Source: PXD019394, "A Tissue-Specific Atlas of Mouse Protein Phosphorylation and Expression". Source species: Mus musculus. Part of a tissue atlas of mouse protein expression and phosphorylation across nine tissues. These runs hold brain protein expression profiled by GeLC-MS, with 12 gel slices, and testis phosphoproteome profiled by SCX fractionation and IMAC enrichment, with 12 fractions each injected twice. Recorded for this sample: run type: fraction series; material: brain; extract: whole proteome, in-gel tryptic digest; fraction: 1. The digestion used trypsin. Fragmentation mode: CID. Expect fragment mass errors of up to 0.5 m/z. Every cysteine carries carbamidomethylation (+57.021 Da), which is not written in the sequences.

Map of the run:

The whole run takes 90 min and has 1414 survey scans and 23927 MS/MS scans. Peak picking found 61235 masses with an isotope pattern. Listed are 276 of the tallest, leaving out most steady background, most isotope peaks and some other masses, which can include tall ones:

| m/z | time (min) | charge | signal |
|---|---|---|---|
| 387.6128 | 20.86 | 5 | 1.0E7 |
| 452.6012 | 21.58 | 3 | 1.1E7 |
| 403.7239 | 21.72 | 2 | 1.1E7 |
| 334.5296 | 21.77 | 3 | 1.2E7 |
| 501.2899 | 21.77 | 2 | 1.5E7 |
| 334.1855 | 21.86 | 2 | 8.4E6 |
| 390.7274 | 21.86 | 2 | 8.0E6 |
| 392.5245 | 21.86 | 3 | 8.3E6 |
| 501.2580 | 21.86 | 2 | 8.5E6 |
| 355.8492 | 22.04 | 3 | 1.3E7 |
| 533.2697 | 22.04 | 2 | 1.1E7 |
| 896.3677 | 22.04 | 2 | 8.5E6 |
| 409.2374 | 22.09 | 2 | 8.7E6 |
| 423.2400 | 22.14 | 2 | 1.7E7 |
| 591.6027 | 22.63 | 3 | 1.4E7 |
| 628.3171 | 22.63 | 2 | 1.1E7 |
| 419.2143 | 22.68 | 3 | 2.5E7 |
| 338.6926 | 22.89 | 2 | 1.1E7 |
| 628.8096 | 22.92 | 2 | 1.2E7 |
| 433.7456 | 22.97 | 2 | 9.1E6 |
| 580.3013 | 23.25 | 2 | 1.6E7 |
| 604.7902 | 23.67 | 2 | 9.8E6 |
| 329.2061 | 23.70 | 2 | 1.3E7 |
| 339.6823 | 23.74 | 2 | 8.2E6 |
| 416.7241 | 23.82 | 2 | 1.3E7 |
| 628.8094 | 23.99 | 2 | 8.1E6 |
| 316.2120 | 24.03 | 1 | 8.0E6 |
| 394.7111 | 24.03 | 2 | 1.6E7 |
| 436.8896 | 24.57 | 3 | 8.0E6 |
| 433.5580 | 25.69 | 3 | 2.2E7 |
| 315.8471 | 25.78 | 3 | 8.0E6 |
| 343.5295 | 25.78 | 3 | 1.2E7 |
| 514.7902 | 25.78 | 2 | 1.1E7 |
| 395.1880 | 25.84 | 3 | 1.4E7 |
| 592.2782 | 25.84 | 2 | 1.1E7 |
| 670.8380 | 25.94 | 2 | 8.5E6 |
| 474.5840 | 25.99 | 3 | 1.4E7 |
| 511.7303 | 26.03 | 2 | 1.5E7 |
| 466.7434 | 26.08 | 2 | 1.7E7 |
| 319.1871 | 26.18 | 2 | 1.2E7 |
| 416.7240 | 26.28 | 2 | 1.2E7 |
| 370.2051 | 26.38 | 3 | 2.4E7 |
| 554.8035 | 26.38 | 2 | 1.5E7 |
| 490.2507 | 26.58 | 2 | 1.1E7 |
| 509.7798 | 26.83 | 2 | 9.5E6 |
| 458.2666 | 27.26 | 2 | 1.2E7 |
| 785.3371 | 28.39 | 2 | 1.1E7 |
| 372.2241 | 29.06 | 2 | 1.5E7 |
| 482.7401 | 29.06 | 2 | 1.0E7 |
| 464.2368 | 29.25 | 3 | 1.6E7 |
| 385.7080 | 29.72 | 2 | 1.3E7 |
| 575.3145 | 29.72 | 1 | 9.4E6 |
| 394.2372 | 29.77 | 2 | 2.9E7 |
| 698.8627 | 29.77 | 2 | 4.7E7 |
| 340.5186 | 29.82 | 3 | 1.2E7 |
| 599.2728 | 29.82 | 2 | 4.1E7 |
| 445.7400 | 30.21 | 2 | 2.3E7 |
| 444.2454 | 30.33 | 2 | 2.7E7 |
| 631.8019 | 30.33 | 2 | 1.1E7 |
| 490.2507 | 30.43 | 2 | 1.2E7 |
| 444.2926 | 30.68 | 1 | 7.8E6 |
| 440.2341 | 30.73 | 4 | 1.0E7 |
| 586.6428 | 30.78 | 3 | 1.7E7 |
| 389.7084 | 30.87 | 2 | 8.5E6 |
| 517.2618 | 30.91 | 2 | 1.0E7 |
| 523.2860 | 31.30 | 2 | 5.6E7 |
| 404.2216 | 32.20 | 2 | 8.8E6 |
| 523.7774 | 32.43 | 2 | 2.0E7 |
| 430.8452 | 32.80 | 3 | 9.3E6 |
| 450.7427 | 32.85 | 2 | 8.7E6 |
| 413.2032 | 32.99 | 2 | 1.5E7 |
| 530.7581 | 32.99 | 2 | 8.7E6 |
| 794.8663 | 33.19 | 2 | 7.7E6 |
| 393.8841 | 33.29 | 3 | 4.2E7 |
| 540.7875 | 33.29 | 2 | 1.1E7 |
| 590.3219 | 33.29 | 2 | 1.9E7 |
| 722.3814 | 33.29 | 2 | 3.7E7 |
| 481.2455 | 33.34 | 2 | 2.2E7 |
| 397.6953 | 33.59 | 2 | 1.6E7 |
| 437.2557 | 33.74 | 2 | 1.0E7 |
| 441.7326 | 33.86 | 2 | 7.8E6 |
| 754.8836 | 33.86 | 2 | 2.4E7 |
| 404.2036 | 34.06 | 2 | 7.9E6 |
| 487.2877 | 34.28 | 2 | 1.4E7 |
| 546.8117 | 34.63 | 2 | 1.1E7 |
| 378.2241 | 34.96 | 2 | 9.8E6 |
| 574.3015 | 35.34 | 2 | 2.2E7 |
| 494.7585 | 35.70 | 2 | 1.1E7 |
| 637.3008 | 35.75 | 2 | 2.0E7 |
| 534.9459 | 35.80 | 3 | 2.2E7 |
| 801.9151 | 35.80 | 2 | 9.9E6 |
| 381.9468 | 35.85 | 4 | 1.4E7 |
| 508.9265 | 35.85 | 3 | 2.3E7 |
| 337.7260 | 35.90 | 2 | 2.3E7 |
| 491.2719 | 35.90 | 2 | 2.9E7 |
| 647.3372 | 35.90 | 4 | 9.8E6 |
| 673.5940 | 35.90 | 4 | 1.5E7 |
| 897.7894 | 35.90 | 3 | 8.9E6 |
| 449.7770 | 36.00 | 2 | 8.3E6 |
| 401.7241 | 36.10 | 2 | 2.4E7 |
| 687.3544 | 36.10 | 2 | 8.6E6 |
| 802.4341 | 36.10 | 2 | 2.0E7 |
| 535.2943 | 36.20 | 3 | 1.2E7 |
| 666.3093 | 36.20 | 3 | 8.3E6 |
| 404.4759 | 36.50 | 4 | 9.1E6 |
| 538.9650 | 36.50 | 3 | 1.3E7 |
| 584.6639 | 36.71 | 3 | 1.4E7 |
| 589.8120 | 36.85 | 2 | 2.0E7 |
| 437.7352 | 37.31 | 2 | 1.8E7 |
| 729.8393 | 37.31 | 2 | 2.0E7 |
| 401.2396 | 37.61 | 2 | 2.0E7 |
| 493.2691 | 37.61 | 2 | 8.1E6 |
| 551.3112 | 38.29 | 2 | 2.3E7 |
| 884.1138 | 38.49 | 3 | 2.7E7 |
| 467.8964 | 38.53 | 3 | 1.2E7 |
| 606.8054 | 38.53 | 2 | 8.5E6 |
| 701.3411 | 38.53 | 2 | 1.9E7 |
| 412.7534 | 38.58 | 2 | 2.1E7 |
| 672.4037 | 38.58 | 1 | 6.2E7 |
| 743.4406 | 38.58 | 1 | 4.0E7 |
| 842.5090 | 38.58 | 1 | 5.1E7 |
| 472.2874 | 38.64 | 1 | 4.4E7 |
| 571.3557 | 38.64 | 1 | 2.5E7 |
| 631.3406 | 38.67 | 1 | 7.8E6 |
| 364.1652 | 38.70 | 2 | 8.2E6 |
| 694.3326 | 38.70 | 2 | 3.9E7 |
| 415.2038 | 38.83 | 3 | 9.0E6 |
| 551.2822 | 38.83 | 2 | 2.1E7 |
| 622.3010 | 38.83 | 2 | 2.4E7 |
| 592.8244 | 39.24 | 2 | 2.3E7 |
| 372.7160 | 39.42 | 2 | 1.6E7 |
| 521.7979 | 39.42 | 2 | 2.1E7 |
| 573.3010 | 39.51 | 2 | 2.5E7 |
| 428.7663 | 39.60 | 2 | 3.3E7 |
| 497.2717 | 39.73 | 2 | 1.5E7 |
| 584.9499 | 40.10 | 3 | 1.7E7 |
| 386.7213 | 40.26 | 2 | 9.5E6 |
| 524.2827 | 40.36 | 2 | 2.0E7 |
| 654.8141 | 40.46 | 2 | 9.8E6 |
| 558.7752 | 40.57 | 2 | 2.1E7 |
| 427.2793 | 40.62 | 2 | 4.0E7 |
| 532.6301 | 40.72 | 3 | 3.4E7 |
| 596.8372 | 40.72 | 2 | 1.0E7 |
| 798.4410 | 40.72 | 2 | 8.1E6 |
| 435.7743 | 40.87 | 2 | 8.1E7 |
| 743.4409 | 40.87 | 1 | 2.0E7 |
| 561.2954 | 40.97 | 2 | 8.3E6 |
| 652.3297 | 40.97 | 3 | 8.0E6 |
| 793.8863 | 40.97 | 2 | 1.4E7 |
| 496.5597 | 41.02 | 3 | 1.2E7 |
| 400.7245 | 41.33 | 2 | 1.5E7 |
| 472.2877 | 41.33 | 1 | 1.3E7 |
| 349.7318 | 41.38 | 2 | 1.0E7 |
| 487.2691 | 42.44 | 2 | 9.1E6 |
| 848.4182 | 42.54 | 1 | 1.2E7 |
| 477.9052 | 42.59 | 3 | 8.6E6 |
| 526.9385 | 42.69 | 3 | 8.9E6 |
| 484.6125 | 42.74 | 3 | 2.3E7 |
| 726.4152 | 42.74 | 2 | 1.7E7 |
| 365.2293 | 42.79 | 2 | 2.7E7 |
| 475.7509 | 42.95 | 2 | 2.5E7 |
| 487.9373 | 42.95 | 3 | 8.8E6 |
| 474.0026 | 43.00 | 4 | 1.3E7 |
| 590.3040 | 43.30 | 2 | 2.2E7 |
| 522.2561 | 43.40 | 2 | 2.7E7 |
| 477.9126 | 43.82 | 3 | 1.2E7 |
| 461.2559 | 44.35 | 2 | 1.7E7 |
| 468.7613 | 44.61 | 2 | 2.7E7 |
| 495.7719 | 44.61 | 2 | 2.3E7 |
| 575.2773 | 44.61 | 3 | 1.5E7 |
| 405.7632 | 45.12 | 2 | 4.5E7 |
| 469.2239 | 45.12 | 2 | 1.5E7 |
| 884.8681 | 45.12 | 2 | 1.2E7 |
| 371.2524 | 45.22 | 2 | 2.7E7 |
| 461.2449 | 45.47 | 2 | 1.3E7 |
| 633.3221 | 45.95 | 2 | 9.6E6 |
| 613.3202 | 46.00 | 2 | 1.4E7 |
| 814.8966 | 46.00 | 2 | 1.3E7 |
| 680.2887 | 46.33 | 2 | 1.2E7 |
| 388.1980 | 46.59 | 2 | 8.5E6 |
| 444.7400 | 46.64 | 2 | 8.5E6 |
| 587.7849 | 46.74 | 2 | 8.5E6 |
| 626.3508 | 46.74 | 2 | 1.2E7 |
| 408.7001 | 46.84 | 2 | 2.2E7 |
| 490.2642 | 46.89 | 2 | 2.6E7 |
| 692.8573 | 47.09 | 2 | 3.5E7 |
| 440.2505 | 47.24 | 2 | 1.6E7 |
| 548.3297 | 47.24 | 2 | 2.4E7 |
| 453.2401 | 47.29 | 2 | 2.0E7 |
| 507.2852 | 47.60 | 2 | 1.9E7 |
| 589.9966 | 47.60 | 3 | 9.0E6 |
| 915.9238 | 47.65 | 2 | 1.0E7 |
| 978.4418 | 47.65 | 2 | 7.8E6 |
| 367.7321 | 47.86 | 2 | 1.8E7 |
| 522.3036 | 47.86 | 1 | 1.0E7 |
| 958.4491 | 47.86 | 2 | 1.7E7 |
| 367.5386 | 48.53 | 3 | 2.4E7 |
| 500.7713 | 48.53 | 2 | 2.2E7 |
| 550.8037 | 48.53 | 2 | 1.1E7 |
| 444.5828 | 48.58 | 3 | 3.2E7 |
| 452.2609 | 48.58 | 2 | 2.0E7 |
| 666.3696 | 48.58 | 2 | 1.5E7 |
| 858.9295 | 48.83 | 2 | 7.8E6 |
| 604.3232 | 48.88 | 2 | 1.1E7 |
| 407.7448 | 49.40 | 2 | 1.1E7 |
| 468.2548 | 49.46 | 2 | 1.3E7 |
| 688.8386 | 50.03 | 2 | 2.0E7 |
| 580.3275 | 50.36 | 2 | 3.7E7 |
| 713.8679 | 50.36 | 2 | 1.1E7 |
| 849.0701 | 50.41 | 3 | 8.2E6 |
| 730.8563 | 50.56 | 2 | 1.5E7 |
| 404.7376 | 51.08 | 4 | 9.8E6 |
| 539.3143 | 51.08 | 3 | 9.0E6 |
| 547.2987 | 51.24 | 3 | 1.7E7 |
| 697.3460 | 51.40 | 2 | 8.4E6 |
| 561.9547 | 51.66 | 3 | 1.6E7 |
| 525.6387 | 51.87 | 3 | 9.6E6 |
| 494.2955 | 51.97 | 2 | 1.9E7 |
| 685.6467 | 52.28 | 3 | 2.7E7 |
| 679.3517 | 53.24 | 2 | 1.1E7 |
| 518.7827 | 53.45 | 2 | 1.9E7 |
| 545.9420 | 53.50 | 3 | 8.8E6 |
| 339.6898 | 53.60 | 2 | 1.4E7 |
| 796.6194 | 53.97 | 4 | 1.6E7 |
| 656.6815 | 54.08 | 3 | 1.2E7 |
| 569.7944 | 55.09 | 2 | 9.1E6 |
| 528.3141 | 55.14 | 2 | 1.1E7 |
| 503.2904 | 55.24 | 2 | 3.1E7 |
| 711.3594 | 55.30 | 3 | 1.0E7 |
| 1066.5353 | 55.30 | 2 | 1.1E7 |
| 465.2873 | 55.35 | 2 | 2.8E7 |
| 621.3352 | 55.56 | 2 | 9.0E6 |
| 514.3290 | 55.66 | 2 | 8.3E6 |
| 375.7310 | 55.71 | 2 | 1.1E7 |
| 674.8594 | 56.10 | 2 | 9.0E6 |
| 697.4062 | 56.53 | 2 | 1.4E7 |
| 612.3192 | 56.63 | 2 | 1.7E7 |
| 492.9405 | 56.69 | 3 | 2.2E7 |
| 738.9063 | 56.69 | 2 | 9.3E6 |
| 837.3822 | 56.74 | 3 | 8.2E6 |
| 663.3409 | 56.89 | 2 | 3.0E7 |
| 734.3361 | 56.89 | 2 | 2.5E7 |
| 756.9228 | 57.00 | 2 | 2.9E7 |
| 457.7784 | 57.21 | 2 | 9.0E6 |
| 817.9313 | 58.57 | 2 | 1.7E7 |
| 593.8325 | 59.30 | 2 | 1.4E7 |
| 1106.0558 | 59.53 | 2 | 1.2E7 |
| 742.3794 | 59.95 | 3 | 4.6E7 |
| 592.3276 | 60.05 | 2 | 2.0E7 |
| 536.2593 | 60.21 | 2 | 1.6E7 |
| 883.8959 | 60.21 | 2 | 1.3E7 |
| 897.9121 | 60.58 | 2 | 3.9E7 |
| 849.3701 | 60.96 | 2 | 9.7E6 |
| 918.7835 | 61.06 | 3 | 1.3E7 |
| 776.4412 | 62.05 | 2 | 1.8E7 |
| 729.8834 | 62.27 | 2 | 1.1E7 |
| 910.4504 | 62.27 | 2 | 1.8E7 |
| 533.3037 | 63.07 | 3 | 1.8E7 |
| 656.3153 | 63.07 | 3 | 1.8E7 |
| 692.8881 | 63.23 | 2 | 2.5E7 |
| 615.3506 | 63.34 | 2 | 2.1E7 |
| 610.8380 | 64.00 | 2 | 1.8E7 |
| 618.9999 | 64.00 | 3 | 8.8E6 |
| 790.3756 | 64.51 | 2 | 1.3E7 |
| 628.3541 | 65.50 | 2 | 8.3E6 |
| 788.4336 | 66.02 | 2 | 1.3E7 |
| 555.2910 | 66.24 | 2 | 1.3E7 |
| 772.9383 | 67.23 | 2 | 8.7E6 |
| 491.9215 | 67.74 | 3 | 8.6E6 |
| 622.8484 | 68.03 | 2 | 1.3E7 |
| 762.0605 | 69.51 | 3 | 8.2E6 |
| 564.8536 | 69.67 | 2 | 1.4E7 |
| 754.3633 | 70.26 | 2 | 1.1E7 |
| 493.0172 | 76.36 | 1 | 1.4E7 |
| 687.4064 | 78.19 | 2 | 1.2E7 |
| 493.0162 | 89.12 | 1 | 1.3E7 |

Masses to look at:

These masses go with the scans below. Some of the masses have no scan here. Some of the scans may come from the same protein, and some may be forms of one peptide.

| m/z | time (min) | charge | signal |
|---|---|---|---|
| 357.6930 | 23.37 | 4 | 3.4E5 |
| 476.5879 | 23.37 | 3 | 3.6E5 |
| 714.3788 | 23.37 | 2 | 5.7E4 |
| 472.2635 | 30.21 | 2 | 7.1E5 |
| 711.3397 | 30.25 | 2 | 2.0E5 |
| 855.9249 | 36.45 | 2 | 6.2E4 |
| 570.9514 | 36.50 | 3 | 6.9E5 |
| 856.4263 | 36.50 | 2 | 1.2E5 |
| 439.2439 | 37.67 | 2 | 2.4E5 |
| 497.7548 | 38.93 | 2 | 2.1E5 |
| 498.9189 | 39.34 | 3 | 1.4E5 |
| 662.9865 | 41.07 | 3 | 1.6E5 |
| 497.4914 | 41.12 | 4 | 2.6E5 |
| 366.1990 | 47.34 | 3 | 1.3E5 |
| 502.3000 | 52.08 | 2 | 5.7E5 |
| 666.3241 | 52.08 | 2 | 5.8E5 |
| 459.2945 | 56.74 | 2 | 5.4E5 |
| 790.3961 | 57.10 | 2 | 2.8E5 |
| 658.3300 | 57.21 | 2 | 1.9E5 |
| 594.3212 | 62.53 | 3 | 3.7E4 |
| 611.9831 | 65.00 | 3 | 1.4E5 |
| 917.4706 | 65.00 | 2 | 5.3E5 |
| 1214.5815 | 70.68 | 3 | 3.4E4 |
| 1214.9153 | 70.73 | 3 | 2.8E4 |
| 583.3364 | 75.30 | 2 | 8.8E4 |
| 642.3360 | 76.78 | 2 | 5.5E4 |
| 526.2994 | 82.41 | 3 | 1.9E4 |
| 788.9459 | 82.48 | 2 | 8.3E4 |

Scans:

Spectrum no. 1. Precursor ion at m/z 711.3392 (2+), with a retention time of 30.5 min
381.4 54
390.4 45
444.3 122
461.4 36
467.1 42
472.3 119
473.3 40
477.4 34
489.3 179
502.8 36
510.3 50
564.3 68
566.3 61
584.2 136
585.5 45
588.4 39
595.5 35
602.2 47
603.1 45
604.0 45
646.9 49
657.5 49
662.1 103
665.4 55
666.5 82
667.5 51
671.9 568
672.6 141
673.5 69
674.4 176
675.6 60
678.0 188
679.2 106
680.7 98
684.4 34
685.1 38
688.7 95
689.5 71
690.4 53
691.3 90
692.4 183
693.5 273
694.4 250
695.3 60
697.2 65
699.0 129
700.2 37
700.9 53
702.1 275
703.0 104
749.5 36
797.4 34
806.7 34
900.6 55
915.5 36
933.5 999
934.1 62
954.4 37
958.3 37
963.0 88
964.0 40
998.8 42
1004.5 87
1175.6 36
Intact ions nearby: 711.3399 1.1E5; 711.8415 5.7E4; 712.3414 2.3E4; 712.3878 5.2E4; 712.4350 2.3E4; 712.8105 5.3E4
Ranking:
* VFGNAPPNTM[+15.9949]TEK 0.90
Annotation:
a4	390.4
a5	461.4
b5-NH3	472.3
b5-NH3 M+1	473.3
b5	489.3
y12++	662.1
b7-H2O	665.4
b8	797.4
y8-H2O	915.5
y8	933.5
y9	1004.5
y11	1175.6

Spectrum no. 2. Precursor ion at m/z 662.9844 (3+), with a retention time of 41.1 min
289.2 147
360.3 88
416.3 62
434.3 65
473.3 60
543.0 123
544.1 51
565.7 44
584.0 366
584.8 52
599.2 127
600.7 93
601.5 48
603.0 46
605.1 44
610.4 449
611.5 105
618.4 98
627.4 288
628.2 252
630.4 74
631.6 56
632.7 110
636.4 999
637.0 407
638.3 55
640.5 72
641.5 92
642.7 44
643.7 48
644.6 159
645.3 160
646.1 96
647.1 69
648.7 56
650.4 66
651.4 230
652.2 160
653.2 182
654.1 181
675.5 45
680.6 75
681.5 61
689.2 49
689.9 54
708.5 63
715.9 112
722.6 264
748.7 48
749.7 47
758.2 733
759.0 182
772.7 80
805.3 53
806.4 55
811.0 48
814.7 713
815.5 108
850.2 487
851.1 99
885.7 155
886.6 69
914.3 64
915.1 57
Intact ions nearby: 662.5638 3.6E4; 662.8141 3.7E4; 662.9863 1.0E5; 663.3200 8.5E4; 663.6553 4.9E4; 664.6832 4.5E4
Ranking:
* CGAALADEDHSLHPPLQR 0.99
Annotation:
b3	289.2
b4	360.3
y3	416.3
b5	473.3
y9++	543.0
y10++	600.7
y5	610.4
y5 M+1	611.5
y12++	722.6
y13++	758.2
y14++	814.7
y15++	850.2
y16++	885.7

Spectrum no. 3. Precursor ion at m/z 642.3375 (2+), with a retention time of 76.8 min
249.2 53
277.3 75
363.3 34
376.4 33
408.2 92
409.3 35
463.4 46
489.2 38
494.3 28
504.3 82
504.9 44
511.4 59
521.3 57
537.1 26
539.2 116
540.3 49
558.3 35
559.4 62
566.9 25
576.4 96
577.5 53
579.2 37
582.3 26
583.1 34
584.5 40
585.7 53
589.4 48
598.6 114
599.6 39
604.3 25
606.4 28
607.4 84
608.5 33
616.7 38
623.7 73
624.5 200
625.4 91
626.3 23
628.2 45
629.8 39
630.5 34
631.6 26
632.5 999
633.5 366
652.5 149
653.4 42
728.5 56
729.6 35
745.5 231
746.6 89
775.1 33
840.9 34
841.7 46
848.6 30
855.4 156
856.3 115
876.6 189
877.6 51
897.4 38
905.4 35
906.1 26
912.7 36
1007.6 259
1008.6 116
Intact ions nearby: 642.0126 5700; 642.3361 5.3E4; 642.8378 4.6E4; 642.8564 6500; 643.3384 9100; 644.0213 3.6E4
Ranking:
* LYMMLPVFNR 0.99
Annotation:
a2	249.2
b2	277.3
b3	408.2
b3 M+1	409.3
y8++	504.3
a4	511.4
b4-H2O	521.3
b4	539.2
b4 M+1	540.3
a5	624.5
y5	632.5
b5	652.5
b5 M+1	653.4
y6-NH3	728.5
y6	745.5
y6 M+1	746.6
b7	848.6
y7	876.6
y7 M+1	877.6
y8	1007.6
y8 M+1	1008.6

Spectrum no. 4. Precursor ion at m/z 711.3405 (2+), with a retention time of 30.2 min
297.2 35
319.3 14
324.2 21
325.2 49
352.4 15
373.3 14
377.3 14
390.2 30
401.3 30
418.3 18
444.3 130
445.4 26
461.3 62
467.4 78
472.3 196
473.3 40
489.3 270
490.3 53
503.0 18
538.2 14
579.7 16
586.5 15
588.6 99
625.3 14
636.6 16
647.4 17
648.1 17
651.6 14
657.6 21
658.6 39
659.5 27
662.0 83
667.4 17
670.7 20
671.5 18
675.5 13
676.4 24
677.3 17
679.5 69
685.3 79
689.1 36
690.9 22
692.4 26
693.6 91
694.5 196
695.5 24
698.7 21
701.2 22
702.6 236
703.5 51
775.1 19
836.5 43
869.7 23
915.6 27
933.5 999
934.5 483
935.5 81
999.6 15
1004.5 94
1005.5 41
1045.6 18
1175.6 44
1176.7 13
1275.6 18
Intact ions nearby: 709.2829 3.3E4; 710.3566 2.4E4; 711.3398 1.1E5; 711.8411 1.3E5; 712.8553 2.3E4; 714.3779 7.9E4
Same precursor as scan 1 and at about the same time. The peaks in common include that scan's b5, y8, y9, y11 and y12++.
Ranking:
* VFGNAPPNTM[+15.9949]TEK 0.99
Annotation:
y3	377.3
a4	390.2
b4-NH3	401.3
a5	461.3
y8++	467.4
b5-NH3	472.3
b5-NH3 M+1	473.3
b5	489.3
b5 M+1	490.3
y11++	588.6
y5	625.3
y12++	662.0
parent-H2O++	702.6
y7	836.5
y8-H2O	915.6
y8	933.5
y8 M+1	934.5
y9	1004.5
y9 M+1	1005.5
b10	1045.6
y11	1175.6
y11 M+1	1176.7
b12	1275.6

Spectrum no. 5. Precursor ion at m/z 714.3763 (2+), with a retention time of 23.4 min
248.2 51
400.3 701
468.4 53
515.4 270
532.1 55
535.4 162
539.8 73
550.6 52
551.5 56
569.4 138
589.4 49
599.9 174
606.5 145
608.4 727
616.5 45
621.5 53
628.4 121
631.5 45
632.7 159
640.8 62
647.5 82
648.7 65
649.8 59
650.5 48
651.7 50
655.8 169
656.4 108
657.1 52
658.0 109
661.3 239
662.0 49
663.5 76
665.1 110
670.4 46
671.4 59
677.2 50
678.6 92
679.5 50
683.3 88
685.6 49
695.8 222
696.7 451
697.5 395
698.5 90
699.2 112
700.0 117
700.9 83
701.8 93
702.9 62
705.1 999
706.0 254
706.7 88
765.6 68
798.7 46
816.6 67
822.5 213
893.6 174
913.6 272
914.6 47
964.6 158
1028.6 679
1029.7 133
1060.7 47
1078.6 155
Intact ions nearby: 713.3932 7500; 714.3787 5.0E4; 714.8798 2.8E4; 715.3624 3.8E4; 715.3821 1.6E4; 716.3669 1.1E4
Ranking:
* LVHNAAGHLN[+0.9840]GPAR 0.99
Annotation:
y4	400.3
y5	515.4
b5	535.4
y11++	539.8
b6-NH3	589.4
b6	606.5
y12++	608.4
y6	628.4
y13++	658.0
b7	663.5
parent-H2O++	705.1
y7	765.6
y8	822.5
y9	893.6
b9	913.6
b9 M+1	914.6
y10	964.6
b10	1028.6
b10 M+1	1029.7
y11	1078.6

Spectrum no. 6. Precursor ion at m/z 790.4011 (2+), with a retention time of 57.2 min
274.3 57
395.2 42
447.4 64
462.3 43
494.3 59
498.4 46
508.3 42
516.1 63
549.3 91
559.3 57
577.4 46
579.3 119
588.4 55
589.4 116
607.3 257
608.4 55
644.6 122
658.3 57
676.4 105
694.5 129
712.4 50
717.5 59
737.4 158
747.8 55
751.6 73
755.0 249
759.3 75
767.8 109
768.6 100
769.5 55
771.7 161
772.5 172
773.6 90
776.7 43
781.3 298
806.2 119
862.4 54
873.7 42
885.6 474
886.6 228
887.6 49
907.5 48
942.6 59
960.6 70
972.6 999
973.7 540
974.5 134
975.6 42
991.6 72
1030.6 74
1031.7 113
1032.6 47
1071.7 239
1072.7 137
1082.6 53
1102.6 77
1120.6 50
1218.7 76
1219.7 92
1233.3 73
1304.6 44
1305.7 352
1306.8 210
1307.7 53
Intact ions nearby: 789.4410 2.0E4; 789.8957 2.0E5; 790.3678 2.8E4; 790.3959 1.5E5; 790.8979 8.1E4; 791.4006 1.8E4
Ranking:
* LCSFVSPAEELAQK as its M+1 isotope 0.99
Annotation:
b2	274.3
b4	508.3
a5	579.3
y5	588.4
b5-H2O	589.4
b5	607.3
b5 M+1	608.4
y12-H2O++	644.6
b6-H2O	676.4
b6	694.5
y6	717.5
parent-H2O++	781.3
b8	862.4
y8	885.6
y8 M+1	886.6
y9	972.6
y9 M+1	973.7
b9	991.6
y10	1071.7
y10 M+1	1072.7
b10-H2O	1102.6
b10	1120.6
y11	1218.7
b12	1304.6
y12	1305.7
y12 M+1	1306.8

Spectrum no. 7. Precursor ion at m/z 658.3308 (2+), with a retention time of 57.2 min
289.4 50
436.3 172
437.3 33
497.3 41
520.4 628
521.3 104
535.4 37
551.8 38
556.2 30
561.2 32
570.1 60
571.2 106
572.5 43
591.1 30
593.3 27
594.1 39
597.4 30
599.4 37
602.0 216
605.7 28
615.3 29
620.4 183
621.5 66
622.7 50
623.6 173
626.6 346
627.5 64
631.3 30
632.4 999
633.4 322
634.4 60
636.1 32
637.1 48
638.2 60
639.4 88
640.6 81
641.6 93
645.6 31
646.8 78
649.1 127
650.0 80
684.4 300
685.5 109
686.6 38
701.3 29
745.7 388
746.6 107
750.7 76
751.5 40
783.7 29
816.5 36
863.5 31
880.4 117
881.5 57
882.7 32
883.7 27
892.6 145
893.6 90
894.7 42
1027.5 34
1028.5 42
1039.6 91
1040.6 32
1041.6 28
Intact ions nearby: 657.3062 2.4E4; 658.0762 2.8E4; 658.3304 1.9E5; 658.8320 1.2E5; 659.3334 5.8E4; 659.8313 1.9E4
Compared with scan 3, this peptide measures about 31.99 Da heavier. Shared peaks include that scan's y5 and y6. Moved by the same mass, divided by the ion's charge: that scan's b4 to 571.2, b5 to 684.4, b7 to 880.4, y8 to 1039.6, y8++ to 520.4.
Ranking:
* LYM[+15.9949]M[+15.9949]LPVFNR 0.99
Annotation:
y2	289.4
y3	436.3
y3 M+1	437.3
y8++	520.4
y4	535.4
b4	571.2
y9++	602.0
y5	632.4
y5 M+1	633.4
b5	684.4
b5 M+1	685.5
y6	745.7
y6 M+1	746.6
b7	880.4
b7 M+1	881.5
y7	892.6
y7 M+1	893.6
b8	1027.5
y8	1039.6
y8 M+1	1040.6

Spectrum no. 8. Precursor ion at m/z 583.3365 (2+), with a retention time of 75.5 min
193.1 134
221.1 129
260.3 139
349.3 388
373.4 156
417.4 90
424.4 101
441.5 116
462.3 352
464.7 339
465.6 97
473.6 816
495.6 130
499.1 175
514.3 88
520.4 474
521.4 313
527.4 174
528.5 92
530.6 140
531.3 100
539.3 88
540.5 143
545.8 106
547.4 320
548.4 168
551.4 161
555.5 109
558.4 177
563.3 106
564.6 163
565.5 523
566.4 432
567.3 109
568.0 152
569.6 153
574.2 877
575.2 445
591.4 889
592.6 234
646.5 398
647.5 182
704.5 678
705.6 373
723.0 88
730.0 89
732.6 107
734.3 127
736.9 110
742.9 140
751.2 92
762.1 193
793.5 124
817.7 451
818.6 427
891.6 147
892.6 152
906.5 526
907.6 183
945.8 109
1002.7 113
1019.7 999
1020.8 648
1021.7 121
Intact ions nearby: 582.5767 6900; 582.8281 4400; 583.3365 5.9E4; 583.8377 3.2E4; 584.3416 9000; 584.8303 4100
Ranking:
* GYQLLAM[+15.9949]LLK 0.99
Annotation:
a2	193.1
b2	221.1
y2	260.3
b3	349.3
y3	373.4
b4	462.3
y8++	473.6
y4	520.4
b5-NH3	558.4
parent-H2O++	574.2
y5	591.4
y5 M+1	592.6
b6	646.5
b6 M+1	647.5
y6	704.5
y6 M+1	705.6
b7	793.5
y7	817.7
b8	906.5
b8 M+1	907.6
y8	945.8
b9-NH3	1002.7
b9	1019.7
b9 M+1	1020.8

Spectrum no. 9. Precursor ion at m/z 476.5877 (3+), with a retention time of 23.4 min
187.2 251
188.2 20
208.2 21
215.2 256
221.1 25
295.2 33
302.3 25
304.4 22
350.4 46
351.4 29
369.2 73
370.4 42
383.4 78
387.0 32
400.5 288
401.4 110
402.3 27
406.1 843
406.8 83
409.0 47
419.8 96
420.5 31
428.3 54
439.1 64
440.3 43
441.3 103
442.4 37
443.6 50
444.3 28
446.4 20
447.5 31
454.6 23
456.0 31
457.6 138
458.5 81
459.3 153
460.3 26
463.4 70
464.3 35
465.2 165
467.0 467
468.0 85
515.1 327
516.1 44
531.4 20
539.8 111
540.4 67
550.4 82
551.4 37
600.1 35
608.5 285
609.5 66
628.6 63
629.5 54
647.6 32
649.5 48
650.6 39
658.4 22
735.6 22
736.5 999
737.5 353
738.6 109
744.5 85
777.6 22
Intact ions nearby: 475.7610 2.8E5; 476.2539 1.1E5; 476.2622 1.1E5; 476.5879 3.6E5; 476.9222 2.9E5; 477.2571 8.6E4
Ranking:
* LVHNAAGHLN[+0.9840]GPAR 0.65
* LVHN[+0.9840]AAGHLNGPAR 0.05
The site of the modification is ambiguous.
Annotation for the first candidate:
y12+++	406.1
b9++	457.6
y5 or b10++	515.1
y11++	539.8
y12++	608.5

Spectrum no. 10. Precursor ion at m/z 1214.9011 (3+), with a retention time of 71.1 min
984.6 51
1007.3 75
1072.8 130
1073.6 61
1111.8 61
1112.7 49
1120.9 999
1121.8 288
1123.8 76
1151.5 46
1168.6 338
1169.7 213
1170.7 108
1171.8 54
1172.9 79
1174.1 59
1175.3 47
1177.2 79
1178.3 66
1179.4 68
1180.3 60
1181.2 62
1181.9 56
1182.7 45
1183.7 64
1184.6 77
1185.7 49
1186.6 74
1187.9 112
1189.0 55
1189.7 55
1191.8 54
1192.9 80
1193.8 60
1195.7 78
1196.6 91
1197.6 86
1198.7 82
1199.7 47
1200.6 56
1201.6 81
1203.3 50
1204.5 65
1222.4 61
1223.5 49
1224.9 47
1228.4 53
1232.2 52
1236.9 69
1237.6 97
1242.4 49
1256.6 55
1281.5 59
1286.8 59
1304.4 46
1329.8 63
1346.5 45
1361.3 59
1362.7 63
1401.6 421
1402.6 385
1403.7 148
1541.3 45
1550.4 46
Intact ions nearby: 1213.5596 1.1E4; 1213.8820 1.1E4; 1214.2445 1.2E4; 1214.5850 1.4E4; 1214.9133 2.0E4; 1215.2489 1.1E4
Ranking:
* VATDSFDSHAEQ[+0.9840]IPPCLTSESSLPSPWGTPALSR as its M+1 isotope 0.25
* VATDSFDSHAEQIPPCLTSESSLPSPWGTPALSR as its M+2 isotope 0.10
A deamidated peptide is hard to tell from a heavier isotope of the unmodified one.
Annotation for the first candidate:
y9	984.6
y21++	1120.9
y11	1168.6
y11 M+1	1169.7
b23++	1237.6

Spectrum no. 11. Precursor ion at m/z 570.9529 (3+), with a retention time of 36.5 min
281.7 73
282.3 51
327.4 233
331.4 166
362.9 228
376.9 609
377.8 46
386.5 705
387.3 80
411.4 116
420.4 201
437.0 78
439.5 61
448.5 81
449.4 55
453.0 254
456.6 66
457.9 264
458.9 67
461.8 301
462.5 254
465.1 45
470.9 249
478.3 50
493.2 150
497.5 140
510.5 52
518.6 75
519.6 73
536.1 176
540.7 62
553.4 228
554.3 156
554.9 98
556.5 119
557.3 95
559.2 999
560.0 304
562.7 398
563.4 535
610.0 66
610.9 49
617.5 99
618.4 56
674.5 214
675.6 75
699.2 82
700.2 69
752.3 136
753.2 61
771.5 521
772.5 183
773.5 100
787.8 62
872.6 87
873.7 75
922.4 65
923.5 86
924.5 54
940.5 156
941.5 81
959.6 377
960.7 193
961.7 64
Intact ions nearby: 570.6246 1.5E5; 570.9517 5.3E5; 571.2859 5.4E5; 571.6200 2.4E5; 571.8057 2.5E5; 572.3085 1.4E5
Ranking:
* HAFHCVSTPPVYPAK 0.99
Annotation:
b5++	327.4
b6++	376.9
y7++	386.5
b7-H2O++	411.4
b7++	420.4
y8++	437.0
y12+++	453.0
b8-H2O++	461.8
b8++	470.9
y4	478.3
b4	493.2
y11++	610.0
b11++	617.5
y6	674.5
y6 M+1	675.6
b12++	699.2
y13++ or b6	752.3
y7	771.5
y7 M+1	772.5
y8	872.6
b8-H2O	922.4
b8	940.5
b8 M+1	941.5
y9	959.6
y9 M+1	960.7

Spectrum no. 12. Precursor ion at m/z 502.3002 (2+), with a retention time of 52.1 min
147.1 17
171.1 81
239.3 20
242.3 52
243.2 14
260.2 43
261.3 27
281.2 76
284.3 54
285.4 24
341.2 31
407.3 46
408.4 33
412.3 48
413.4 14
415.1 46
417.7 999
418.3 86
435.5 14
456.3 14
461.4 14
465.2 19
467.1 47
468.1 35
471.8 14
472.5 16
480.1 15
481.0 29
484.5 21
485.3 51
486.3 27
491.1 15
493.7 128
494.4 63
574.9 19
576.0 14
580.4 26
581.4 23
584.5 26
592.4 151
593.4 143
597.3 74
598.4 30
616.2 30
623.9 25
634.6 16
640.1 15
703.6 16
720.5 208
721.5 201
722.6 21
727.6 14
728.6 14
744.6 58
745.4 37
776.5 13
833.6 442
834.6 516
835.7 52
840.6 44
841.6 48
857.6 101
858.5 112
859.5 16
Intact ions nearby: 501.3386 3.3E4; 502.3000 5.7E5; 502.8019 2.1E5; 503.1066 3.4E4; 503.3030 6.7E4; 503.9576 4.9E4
Ranking:
* AVLQNAFLK 0.99
Annotation:
b2	171.1
y2-H2O	242.3
y2	260.2
b3	284.3
y3	407.3
b4	412.3
b4 M+1	413.4
y7++	417.7
parent-H2O++	493.7
b6-NH3	580.4
y5	592.4
b6	597.3
b6 M+1	598.4
y6	720.5
b7	744.6
y7	833.6
b8-NH3	840.6
b8	857.6

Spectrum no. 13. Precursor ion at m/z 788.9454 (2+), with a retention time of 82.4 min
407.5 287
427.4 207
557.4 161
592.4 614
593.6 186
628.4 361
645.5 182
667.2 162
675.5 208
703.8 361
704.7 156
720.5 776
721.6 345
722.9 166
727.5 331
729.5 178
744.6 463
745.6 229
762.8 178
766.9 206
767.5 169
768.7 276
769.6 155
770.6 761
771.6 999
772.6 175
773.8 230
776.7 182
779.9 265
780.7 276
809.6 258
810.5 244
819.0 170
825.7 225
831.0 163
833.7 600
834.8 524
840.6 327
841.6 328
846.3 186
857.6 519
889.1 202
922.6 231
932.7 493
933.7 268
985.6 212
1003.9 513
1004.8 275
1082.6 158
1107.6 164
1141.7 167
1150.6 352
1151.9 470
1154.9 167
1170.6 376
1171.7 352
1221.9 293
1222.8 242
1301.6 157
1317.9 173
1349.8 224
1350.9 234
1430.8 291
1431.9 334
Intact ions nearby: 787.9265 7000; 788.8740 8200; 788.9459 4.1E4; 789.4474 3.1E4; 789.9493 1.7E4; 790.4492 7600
Relative to scan 12, this peptide measures about 573.29 Da heavier. Shared peaks include scan 12's y3, y5, y6 and y7. Moved by the same mass: scan 12's b2 to 744.6 (b7 here), b3 to 857.6 (b8 here), b4 to 985.6 (b9 here), b6 to 1170.6 (b11 here), b7 to 1317.9 (b12 here).
Ranking:
* NIQAFAVLQNAFLK 0.99
Annotation:
y3	407.5
b4	427.4
b5-NH3	557.4
y5	592.4
y5 M+1	593.6
b6-NH3	628.4
b6	645.5
y12++	675.5
y6	720.5
y6 M+1	721.6
b7	744.6
b7 M+1	745.6
parent-H2O++	779.9
y7	833.7
b8	857.6
y8	932.7
y8 M+1	933.7
b9	985.6
y9	1003.9
y9 M+1	1004.8
b10-NH3	1082.6
y10	1150.6
b11	1170.6
y11	1221.9
y11 M+1	1222.8
b12	1317.9
y12	1349.8
y12 M+1	1350.9
b13	1430.8

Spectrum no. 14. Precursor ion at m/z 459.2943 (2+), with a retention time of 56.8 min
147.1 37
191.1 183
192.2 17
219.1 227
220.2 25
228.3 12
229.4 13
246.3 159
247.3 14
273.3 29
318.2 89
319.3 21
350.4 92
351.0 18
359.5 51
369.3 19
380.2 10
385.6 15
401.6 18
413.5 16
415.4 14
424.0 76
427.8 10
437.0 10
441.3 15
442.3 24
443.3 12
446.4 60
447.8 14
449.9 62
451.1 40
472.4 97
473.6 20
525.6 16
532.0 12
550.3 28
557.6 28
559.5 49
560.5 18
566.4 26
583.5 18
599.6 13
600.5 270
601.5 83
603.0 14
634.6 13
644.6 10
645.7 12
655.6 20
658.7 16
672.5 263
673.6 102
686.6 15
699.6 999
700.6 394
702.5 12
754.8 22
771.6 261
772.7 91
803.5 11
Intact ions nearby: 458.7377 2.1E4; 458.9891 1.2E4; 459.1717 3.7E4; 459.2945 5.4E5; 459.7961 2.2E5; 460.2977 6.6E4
Ranking:
* AFVQILVK 0.99
Annotation:
y1	147.1
a2	191.1
b2	219.1
y2	246.3
b3	318.2
y6++	350.4
y3	359.5
y7++	424.0
b4	446.4
y4	472.4
y4 M+1	473.6
b5	559.5
b5 M+1	560.5
y5	600.5
y5 M+1	601.5
b6-NH3	655.6
b6	672.5
b6 M+1	673.6
y6	699.6
y6 M+1	700.6
b7	771.6
b7 M+1	772.7

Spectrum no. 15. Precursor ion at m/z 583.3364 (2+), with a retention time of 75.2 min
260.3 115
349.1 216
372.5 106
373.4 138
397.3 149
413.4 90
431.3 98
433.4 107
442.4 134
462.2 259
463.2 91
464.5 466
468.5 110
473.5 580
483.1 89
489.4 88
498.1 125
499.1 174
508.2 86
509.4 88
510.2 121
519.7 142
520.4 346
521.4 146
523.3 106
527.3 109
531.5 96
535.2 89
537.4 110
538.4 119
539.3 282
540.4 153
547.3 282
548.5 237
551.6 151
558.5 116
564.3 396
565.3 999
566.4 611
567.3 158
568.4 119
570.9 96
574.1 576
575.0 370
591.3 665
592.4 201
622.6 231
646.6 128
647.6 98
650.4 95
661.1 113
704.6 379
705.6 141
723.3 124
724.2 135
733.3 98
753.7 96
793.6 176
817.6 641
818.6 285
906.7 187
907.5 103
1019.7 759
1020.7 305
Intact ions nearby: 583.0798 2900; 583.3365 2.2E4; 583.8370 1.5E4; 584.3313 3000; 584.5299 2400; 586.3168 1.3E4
Same precursor as scan 8 and at about the same time. The peaks in common include that scan's b9, y2, y3, y4, y5, y6, y7 and y8++.
Ranking:
* GYQLLAM[+15.9949]LLK 0.99
Annotation:
y2	260.3
b3	349.1
y3	373.4
b4	462.2
b4 M+1	463.2
y8++	473.5
y4	520.4
y4 M+1	521.4
b5-NH3	558.5
parent-H2O++	574.1
y5	591.3
y5 M+1	592.4
b6	646.6
y6	704.6
y6 M+1	705.6
b7	793.6
y7	817.6
y7 M+1	818.6
b8	906.7
b9	1019.7
b9 M+1	1020.7

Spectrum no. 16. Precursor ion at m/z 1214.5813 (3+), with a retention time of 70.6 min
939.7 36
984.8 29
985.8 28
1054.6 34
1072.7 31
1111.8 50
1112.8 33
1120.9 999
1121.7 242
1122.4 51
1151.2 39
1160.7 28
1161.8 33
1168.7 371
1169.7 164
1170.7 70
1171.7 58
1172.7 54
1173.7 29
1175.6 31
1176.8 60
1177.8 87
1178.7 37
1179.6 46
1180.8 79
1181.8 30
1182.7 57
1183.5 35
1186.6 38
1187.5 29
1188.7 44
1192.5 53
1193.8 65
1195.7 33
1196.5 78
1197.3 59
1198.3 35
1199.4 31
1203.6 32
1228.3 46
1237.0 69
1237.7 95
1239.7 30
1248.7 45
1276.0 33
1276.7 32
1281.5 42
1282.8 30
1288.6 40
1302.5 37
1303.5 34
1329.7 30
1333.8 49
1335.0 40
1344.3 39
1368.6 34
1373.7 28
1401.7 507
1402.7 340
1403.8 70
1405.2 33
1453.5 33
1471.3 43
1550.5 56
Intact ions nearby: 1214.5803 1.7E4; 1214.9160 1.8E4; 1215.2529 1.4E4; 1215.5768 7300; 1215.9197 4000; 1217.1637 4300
Ranking:
* VATDSFDSHAEQIPPCLTSESSLPSPWGTPALSR as its M+1 isotope 0.85
Annotation:
y21++	1120.9
y11	1168.7
y11 M+1	1169.7
b12	1288.6
b13	1401.7
b13 M+1	1402.7

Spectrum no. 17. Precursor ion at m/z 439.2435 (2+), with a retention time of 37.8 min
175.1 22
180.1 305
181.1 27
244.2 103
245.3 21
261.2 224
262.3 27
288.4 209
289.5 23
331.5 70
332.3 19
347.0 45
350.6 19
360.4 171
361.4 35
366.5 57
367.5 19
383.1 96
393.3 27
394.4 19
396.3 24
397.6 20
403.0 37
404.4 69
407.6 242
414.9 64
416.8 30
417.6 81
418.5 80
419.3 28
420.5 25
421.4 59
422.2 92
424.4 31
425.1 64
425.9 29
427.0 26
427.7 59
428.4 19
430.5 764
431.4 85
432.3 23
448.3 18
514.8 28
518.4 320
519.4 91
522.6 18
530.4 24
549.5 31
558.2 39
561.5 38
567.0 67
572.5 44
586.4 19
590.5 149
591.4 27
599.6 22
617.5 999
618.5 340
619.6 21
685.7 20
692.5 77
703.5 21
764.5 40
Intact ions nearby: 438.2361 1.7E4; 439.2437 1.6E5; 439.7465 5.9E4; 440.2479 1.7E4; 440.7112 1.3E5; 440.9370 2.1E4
Ranking:
* LM[+15.9949]VTEIR 0.99
Annotation:
y1	175.1
b2	261.2
y2	288.4
b3	360.4
b3 M+1	361.4
y6++	383.1
y3	417.6
parent-H2O++	430.5
y4	518.4
y4 M+1	519.4
b5-H2O	572.5
b5	590.5
b5 M+1	591.4
y5	617.5
y5 M+1	618.5
b6	703.5
y6	764.5

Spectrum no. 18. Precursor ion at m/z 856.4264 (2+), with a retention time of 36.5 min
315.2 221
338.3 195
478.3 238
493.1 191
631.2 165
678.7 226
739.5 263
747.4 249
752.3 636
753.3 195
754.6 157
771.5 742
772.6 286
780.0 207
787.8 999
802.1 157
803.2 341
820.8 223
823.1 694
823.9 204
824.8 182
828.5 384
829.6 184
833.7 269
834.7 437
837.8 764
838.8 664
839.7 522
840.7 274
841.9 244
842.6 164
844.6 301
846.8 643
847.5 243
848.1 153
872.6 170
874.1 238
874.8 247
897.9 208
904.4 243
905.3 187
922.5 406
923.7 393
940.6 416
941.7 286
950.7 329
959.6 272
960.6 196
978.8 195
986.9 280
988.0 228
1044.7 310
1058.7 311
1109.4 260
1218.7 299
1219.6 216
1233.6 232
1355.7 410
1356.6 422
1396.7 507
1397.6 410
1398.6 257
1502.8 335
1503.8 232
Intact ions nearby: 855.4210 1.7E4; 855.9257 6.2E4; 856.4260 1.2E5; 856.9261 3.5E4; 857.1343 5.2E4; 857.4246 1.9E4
Ranking:
* HAFHCVSTPPVYPAK as its M+1 isotope 0.99
Annotation:
y3	315.2
b3-H2O	338.3
y4	478.3
b4	493.1
y12++	678.7
b6	752.3
b6 M+1	753.3
y7	771.5
y7 M+1	772.6
y14++	787.8
parent-H2O++	846.8
y8	872.6
b8-H2O	922.5
b8	940.6
b8 M+1	941.7
y9	959.6
y9 M+1	960.6
y10	1058.7
y11	1218.7
y11 M+1	1219.6
b11	1233.6
y12	1355.7
y12 M+1	1356.6
b12	1396.7
b12 M+1	1397.6
y13	1502.8
y13 M+1	1503.8

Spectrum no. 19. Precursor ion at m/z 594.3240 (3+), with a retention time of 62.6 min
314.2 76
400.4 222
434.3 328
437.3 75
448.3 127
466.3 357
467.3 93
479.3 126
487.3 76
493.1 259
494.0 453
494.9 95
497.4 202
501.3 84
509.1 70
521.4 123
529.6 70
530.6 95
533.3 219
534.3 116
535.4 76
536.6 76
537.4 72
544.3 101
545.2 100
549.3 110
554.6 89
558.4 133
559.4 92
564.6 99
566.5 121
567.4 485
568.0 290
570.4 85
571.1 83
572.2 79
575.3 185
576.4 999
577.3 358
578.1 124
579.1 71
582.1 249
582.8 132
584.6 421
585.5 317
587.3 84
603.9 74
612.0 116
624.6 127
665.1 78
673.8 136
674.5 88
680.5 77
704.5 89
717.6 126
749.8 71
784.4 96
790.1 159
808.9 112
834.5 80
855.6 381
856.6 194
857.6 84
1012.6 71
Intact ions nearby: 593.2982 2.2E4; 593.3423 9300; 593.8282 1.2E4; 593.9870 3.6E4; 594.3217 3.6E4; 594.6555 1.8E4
Ranking:
* NSTAALYLDGQLVSTVK as its M+1 isotope 0.65
Annotation:
y4	434.3
b9-H2O++	466.3
y10++	530.6
y5	533.3
b6	558.4
b11++	568.0
y11++	612.0
b12++	624.6
b13-H2O++	665.1
b13++	673.8
b14++	717.6
y15++	790.1
b8	834.5

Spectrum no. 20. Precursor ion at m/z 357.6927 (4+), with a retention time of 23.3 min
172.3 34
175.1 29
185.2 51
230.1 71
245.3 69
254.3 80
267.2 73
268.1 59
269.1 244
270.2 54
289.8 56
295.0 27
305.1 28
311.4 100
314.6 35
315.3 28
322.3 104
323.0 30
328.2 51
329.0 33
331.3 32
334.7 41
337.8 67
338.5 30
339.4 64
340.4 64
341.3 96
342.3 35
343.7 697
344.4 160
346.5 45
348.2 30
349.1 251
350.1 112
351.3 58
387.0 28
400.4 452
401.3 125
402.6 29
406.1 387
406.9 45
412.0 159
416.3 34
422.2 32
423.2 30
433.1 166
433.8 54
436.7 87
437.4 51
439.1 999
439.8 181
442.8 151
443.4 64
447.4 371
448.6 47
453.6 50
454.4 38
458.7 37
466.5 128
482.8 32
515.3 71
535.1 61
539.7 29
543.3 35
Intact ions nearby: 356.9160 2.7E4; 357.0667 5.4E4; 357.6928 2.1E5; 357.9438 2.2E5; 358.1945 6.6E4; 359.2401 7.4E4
Ranking:
* LVHNAAGHLN[+0.9840]GPAR 0.90
Annotation:
y1	175.1
a3 or y10+++	322.3
b10+++	343.7
y4	400.4
y4 M+1	401.3
y12+++	406.1
y8++	412.0
y13+++	439.1
y9++	447.4

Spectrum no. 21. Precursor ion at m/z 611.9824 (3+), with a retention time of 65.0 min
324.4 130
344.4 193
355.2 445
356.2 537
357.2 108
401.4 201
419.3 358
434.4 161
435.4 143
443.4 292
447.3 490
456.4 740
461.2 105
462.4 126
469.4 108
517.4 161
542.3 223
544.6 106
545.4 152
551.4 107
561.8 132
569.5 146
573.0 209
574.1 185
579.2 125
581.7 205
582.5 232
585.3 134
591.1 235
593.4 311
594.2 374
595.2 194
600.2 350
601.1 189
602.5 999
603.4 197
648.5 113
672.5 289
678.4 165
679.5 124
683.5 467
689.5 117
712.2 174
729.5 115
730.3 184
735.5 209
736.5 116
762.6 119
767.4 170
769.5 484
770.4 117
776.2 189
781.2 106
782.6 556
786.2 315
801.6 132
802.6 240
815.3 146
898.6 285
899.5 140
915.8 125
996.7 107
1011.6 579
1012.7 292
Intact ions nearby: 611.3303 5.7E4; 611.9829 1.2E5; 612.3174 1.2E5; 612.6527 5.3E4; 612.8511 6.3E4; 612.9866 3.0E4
Ranking:
* AIVQFLEINQSEEASR 0.99
Annotation:
y4	462.4
y9++	517.4
b5-NH3	542.3
b6	672.5
y6	678.4
y12++	712.2
y13++	776.2
b7	801.6

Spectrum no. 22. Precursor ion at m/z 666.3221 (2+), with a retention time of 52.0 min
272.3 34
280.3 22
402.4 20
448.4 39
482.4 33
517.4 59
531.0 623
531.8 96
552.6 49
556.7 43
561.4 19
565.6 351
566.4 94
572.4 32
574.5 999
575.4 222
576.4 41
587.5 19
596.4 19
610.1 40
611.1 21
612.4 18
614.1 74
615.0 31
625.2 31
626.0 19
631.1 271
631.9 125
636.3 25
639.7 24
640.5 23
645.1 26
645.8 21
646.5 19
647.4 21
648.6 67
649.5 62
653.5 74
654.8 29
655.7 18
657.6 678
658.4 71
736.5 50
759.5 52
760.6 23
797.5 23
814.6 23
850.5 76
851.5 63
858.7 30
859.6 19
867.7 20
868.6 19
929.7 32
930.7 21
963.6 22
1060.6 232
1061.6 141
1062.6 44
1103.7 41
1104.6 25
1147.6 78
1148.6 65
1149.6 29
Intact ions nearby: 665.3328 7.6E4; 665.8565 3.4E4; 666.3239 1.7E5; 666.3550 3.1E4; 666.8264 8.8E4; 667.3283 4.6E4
Ranking:
* LASPLNCGAWDK 0.99
Annotation:
b3	272.3
y3	448.4
b5	482.4
y9++	531.0
y10-H2O++	565.6
y10++	574.5
b6	596.4
parent-H2O++	657.6
y6	736.5
y7	850.5
y8	963.6
y9	1060.6
y9 M+1	1061.6
y10	1147.6
y10 M+1	1148.6

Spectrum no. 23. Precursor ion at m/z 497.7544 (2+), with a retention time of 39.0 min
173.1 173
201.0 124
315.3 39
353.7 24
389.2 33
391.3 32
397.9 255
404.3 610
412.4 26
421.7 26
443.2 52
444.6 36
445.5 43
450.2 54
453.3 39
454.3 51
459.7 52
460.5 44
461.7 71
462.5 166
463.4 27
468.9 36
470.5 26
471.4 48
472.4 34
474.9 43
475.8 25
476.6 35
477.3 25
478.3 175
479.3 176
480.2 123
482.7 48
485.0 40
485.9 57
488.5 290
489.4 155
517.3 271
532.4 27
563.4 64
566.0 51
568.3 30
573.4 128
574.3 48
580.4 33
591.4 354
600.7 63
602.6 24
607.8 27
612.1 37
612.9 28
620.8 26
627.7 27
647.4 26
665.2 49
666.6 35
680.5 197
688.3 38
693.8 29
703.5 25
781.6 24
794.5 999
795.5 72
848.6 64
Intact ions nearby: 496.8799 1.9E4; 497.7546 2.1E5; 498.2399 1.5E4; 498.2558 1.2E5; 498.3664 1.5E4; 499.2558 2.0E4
Ranking:
* SLNYIPCK 0.99
Annotation:
a2	173.1
b2	201.0
b3	315.3
y6++	397.9
y3	404.3
b4	478.3
y4	517.3
a5	563.4
b5-H2O	573.4
b5	591.4
y5	680.5
y6	794.5
y6 M+1	795.5
b7	848.6

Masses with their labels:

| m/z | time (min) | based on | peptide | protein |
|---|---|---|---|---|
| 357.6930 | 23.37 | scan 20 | LVHNAAGHLN[+0.9840]GPAR | Wdfy3 |
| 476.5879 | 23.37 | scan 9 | LVHNAAGHLN[+0.9840]GPAR (uncertain) | Wdfy3, if the peptide is right |
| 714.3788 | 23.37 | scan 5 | LVHNAAGHLN[+0.9840]GPAR | Wdfy3 |
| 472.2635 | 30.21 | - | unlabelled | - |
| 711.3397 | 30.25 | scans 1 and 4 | VFGNAPPNTM[+15.9949]TEK | Wdfy3 |
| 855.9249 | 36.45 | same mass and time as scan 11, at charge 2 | HAFHCVSTPPVYPAK | Wdfy3 |
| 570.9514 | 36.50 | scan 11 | HAFHCVSTPPVYPAK | Wdfy3 |
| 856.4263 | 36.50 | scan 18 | HAFHCVSTPPVYPAK as its M+1 isotope | Wdfy3 |
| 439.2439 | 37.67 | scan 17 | LM[+15.9949]VTEIR | Wdfy3 |
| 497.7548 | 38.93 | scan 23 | SLNYIPCK | Wdfy3 |
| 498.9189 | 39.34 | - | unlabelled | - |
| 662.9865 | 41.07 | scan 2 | CGAALADEDHSLHPPLQR | Wdfy3 |
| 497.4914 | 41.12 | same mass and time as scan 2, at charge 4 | CGAALADEDHSLHPPLQR | Wdfy3 |
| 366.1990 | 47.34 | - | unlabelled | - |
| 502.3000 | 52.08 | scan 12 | AVLQNAFLK | Wdfy3 |
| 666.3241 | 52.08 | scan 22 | LASPLNCGAWDK | Wdfy3 |
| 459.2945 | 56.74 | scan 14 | AFVQILVK | Wdfy3 |
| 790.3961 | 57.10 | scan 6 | LCSFVSPAEELAQK as its M+1 isotope | Wdfy3 |
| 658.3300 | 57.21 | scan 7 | LYM[+15.9949]M[+15.9949]LPVFNR | Wdfy3 |
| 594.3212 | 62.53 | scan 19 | NSTAALYLDGQLVSTVK as its M+1 isotope (uncertain) | Wdfy3, if the peptide is right |
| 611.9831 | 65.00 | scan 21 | AIVQFLEINQSEEASR | Wdfy3 |
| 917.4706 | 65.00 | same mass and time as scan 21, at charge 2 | AIVQFLEINQSEEASR | Wdfy3 |
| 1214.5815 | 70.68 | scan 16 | VATDSFDSHAEQIPPCLTSESSLPSPWGTPALSR as its M+1 isotope | Wdfy3 |
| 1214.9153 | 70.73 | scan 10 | VATDSFDSHAEQ[+0.9840]IPPCLTSESSLPSPWGTPALSR as its M+1 isotope (only a guess) | Wdfy3, if the peptide is right |
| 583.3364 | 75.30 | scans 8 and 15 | GYQLLAM[+15.9949]LLK | Wdfy3 |
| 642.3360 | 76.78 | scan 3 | LYMMLPVFNR | Wdfy3 |
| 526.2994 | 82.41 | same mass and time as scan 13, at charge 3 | NIQAFAVLQNAFLK | Wdfy3 |
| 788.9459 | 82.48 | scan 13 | NIQAFAVLQNAFLK | Wdfy3 |

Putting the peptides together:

- Scans 1, 2, 3, 4, 5, 6, 7, 8, 11, 12, 13, 14, 15, 16, 17, 18, 20, 21, 22 and 23: 15 peptides of WD repeat and FYVE domain-containing protein 3 (Wdfy3, Q6VNB8). These scans cover residues 51-73, 87-93, 107-122, 189-210, 380-393, 454-461, 775-808, 811-825, 908-925, 946-957, 1368-1381 and 1453-1462 of its 3508 residues. Scans 9, 10 and 19 may belong here too.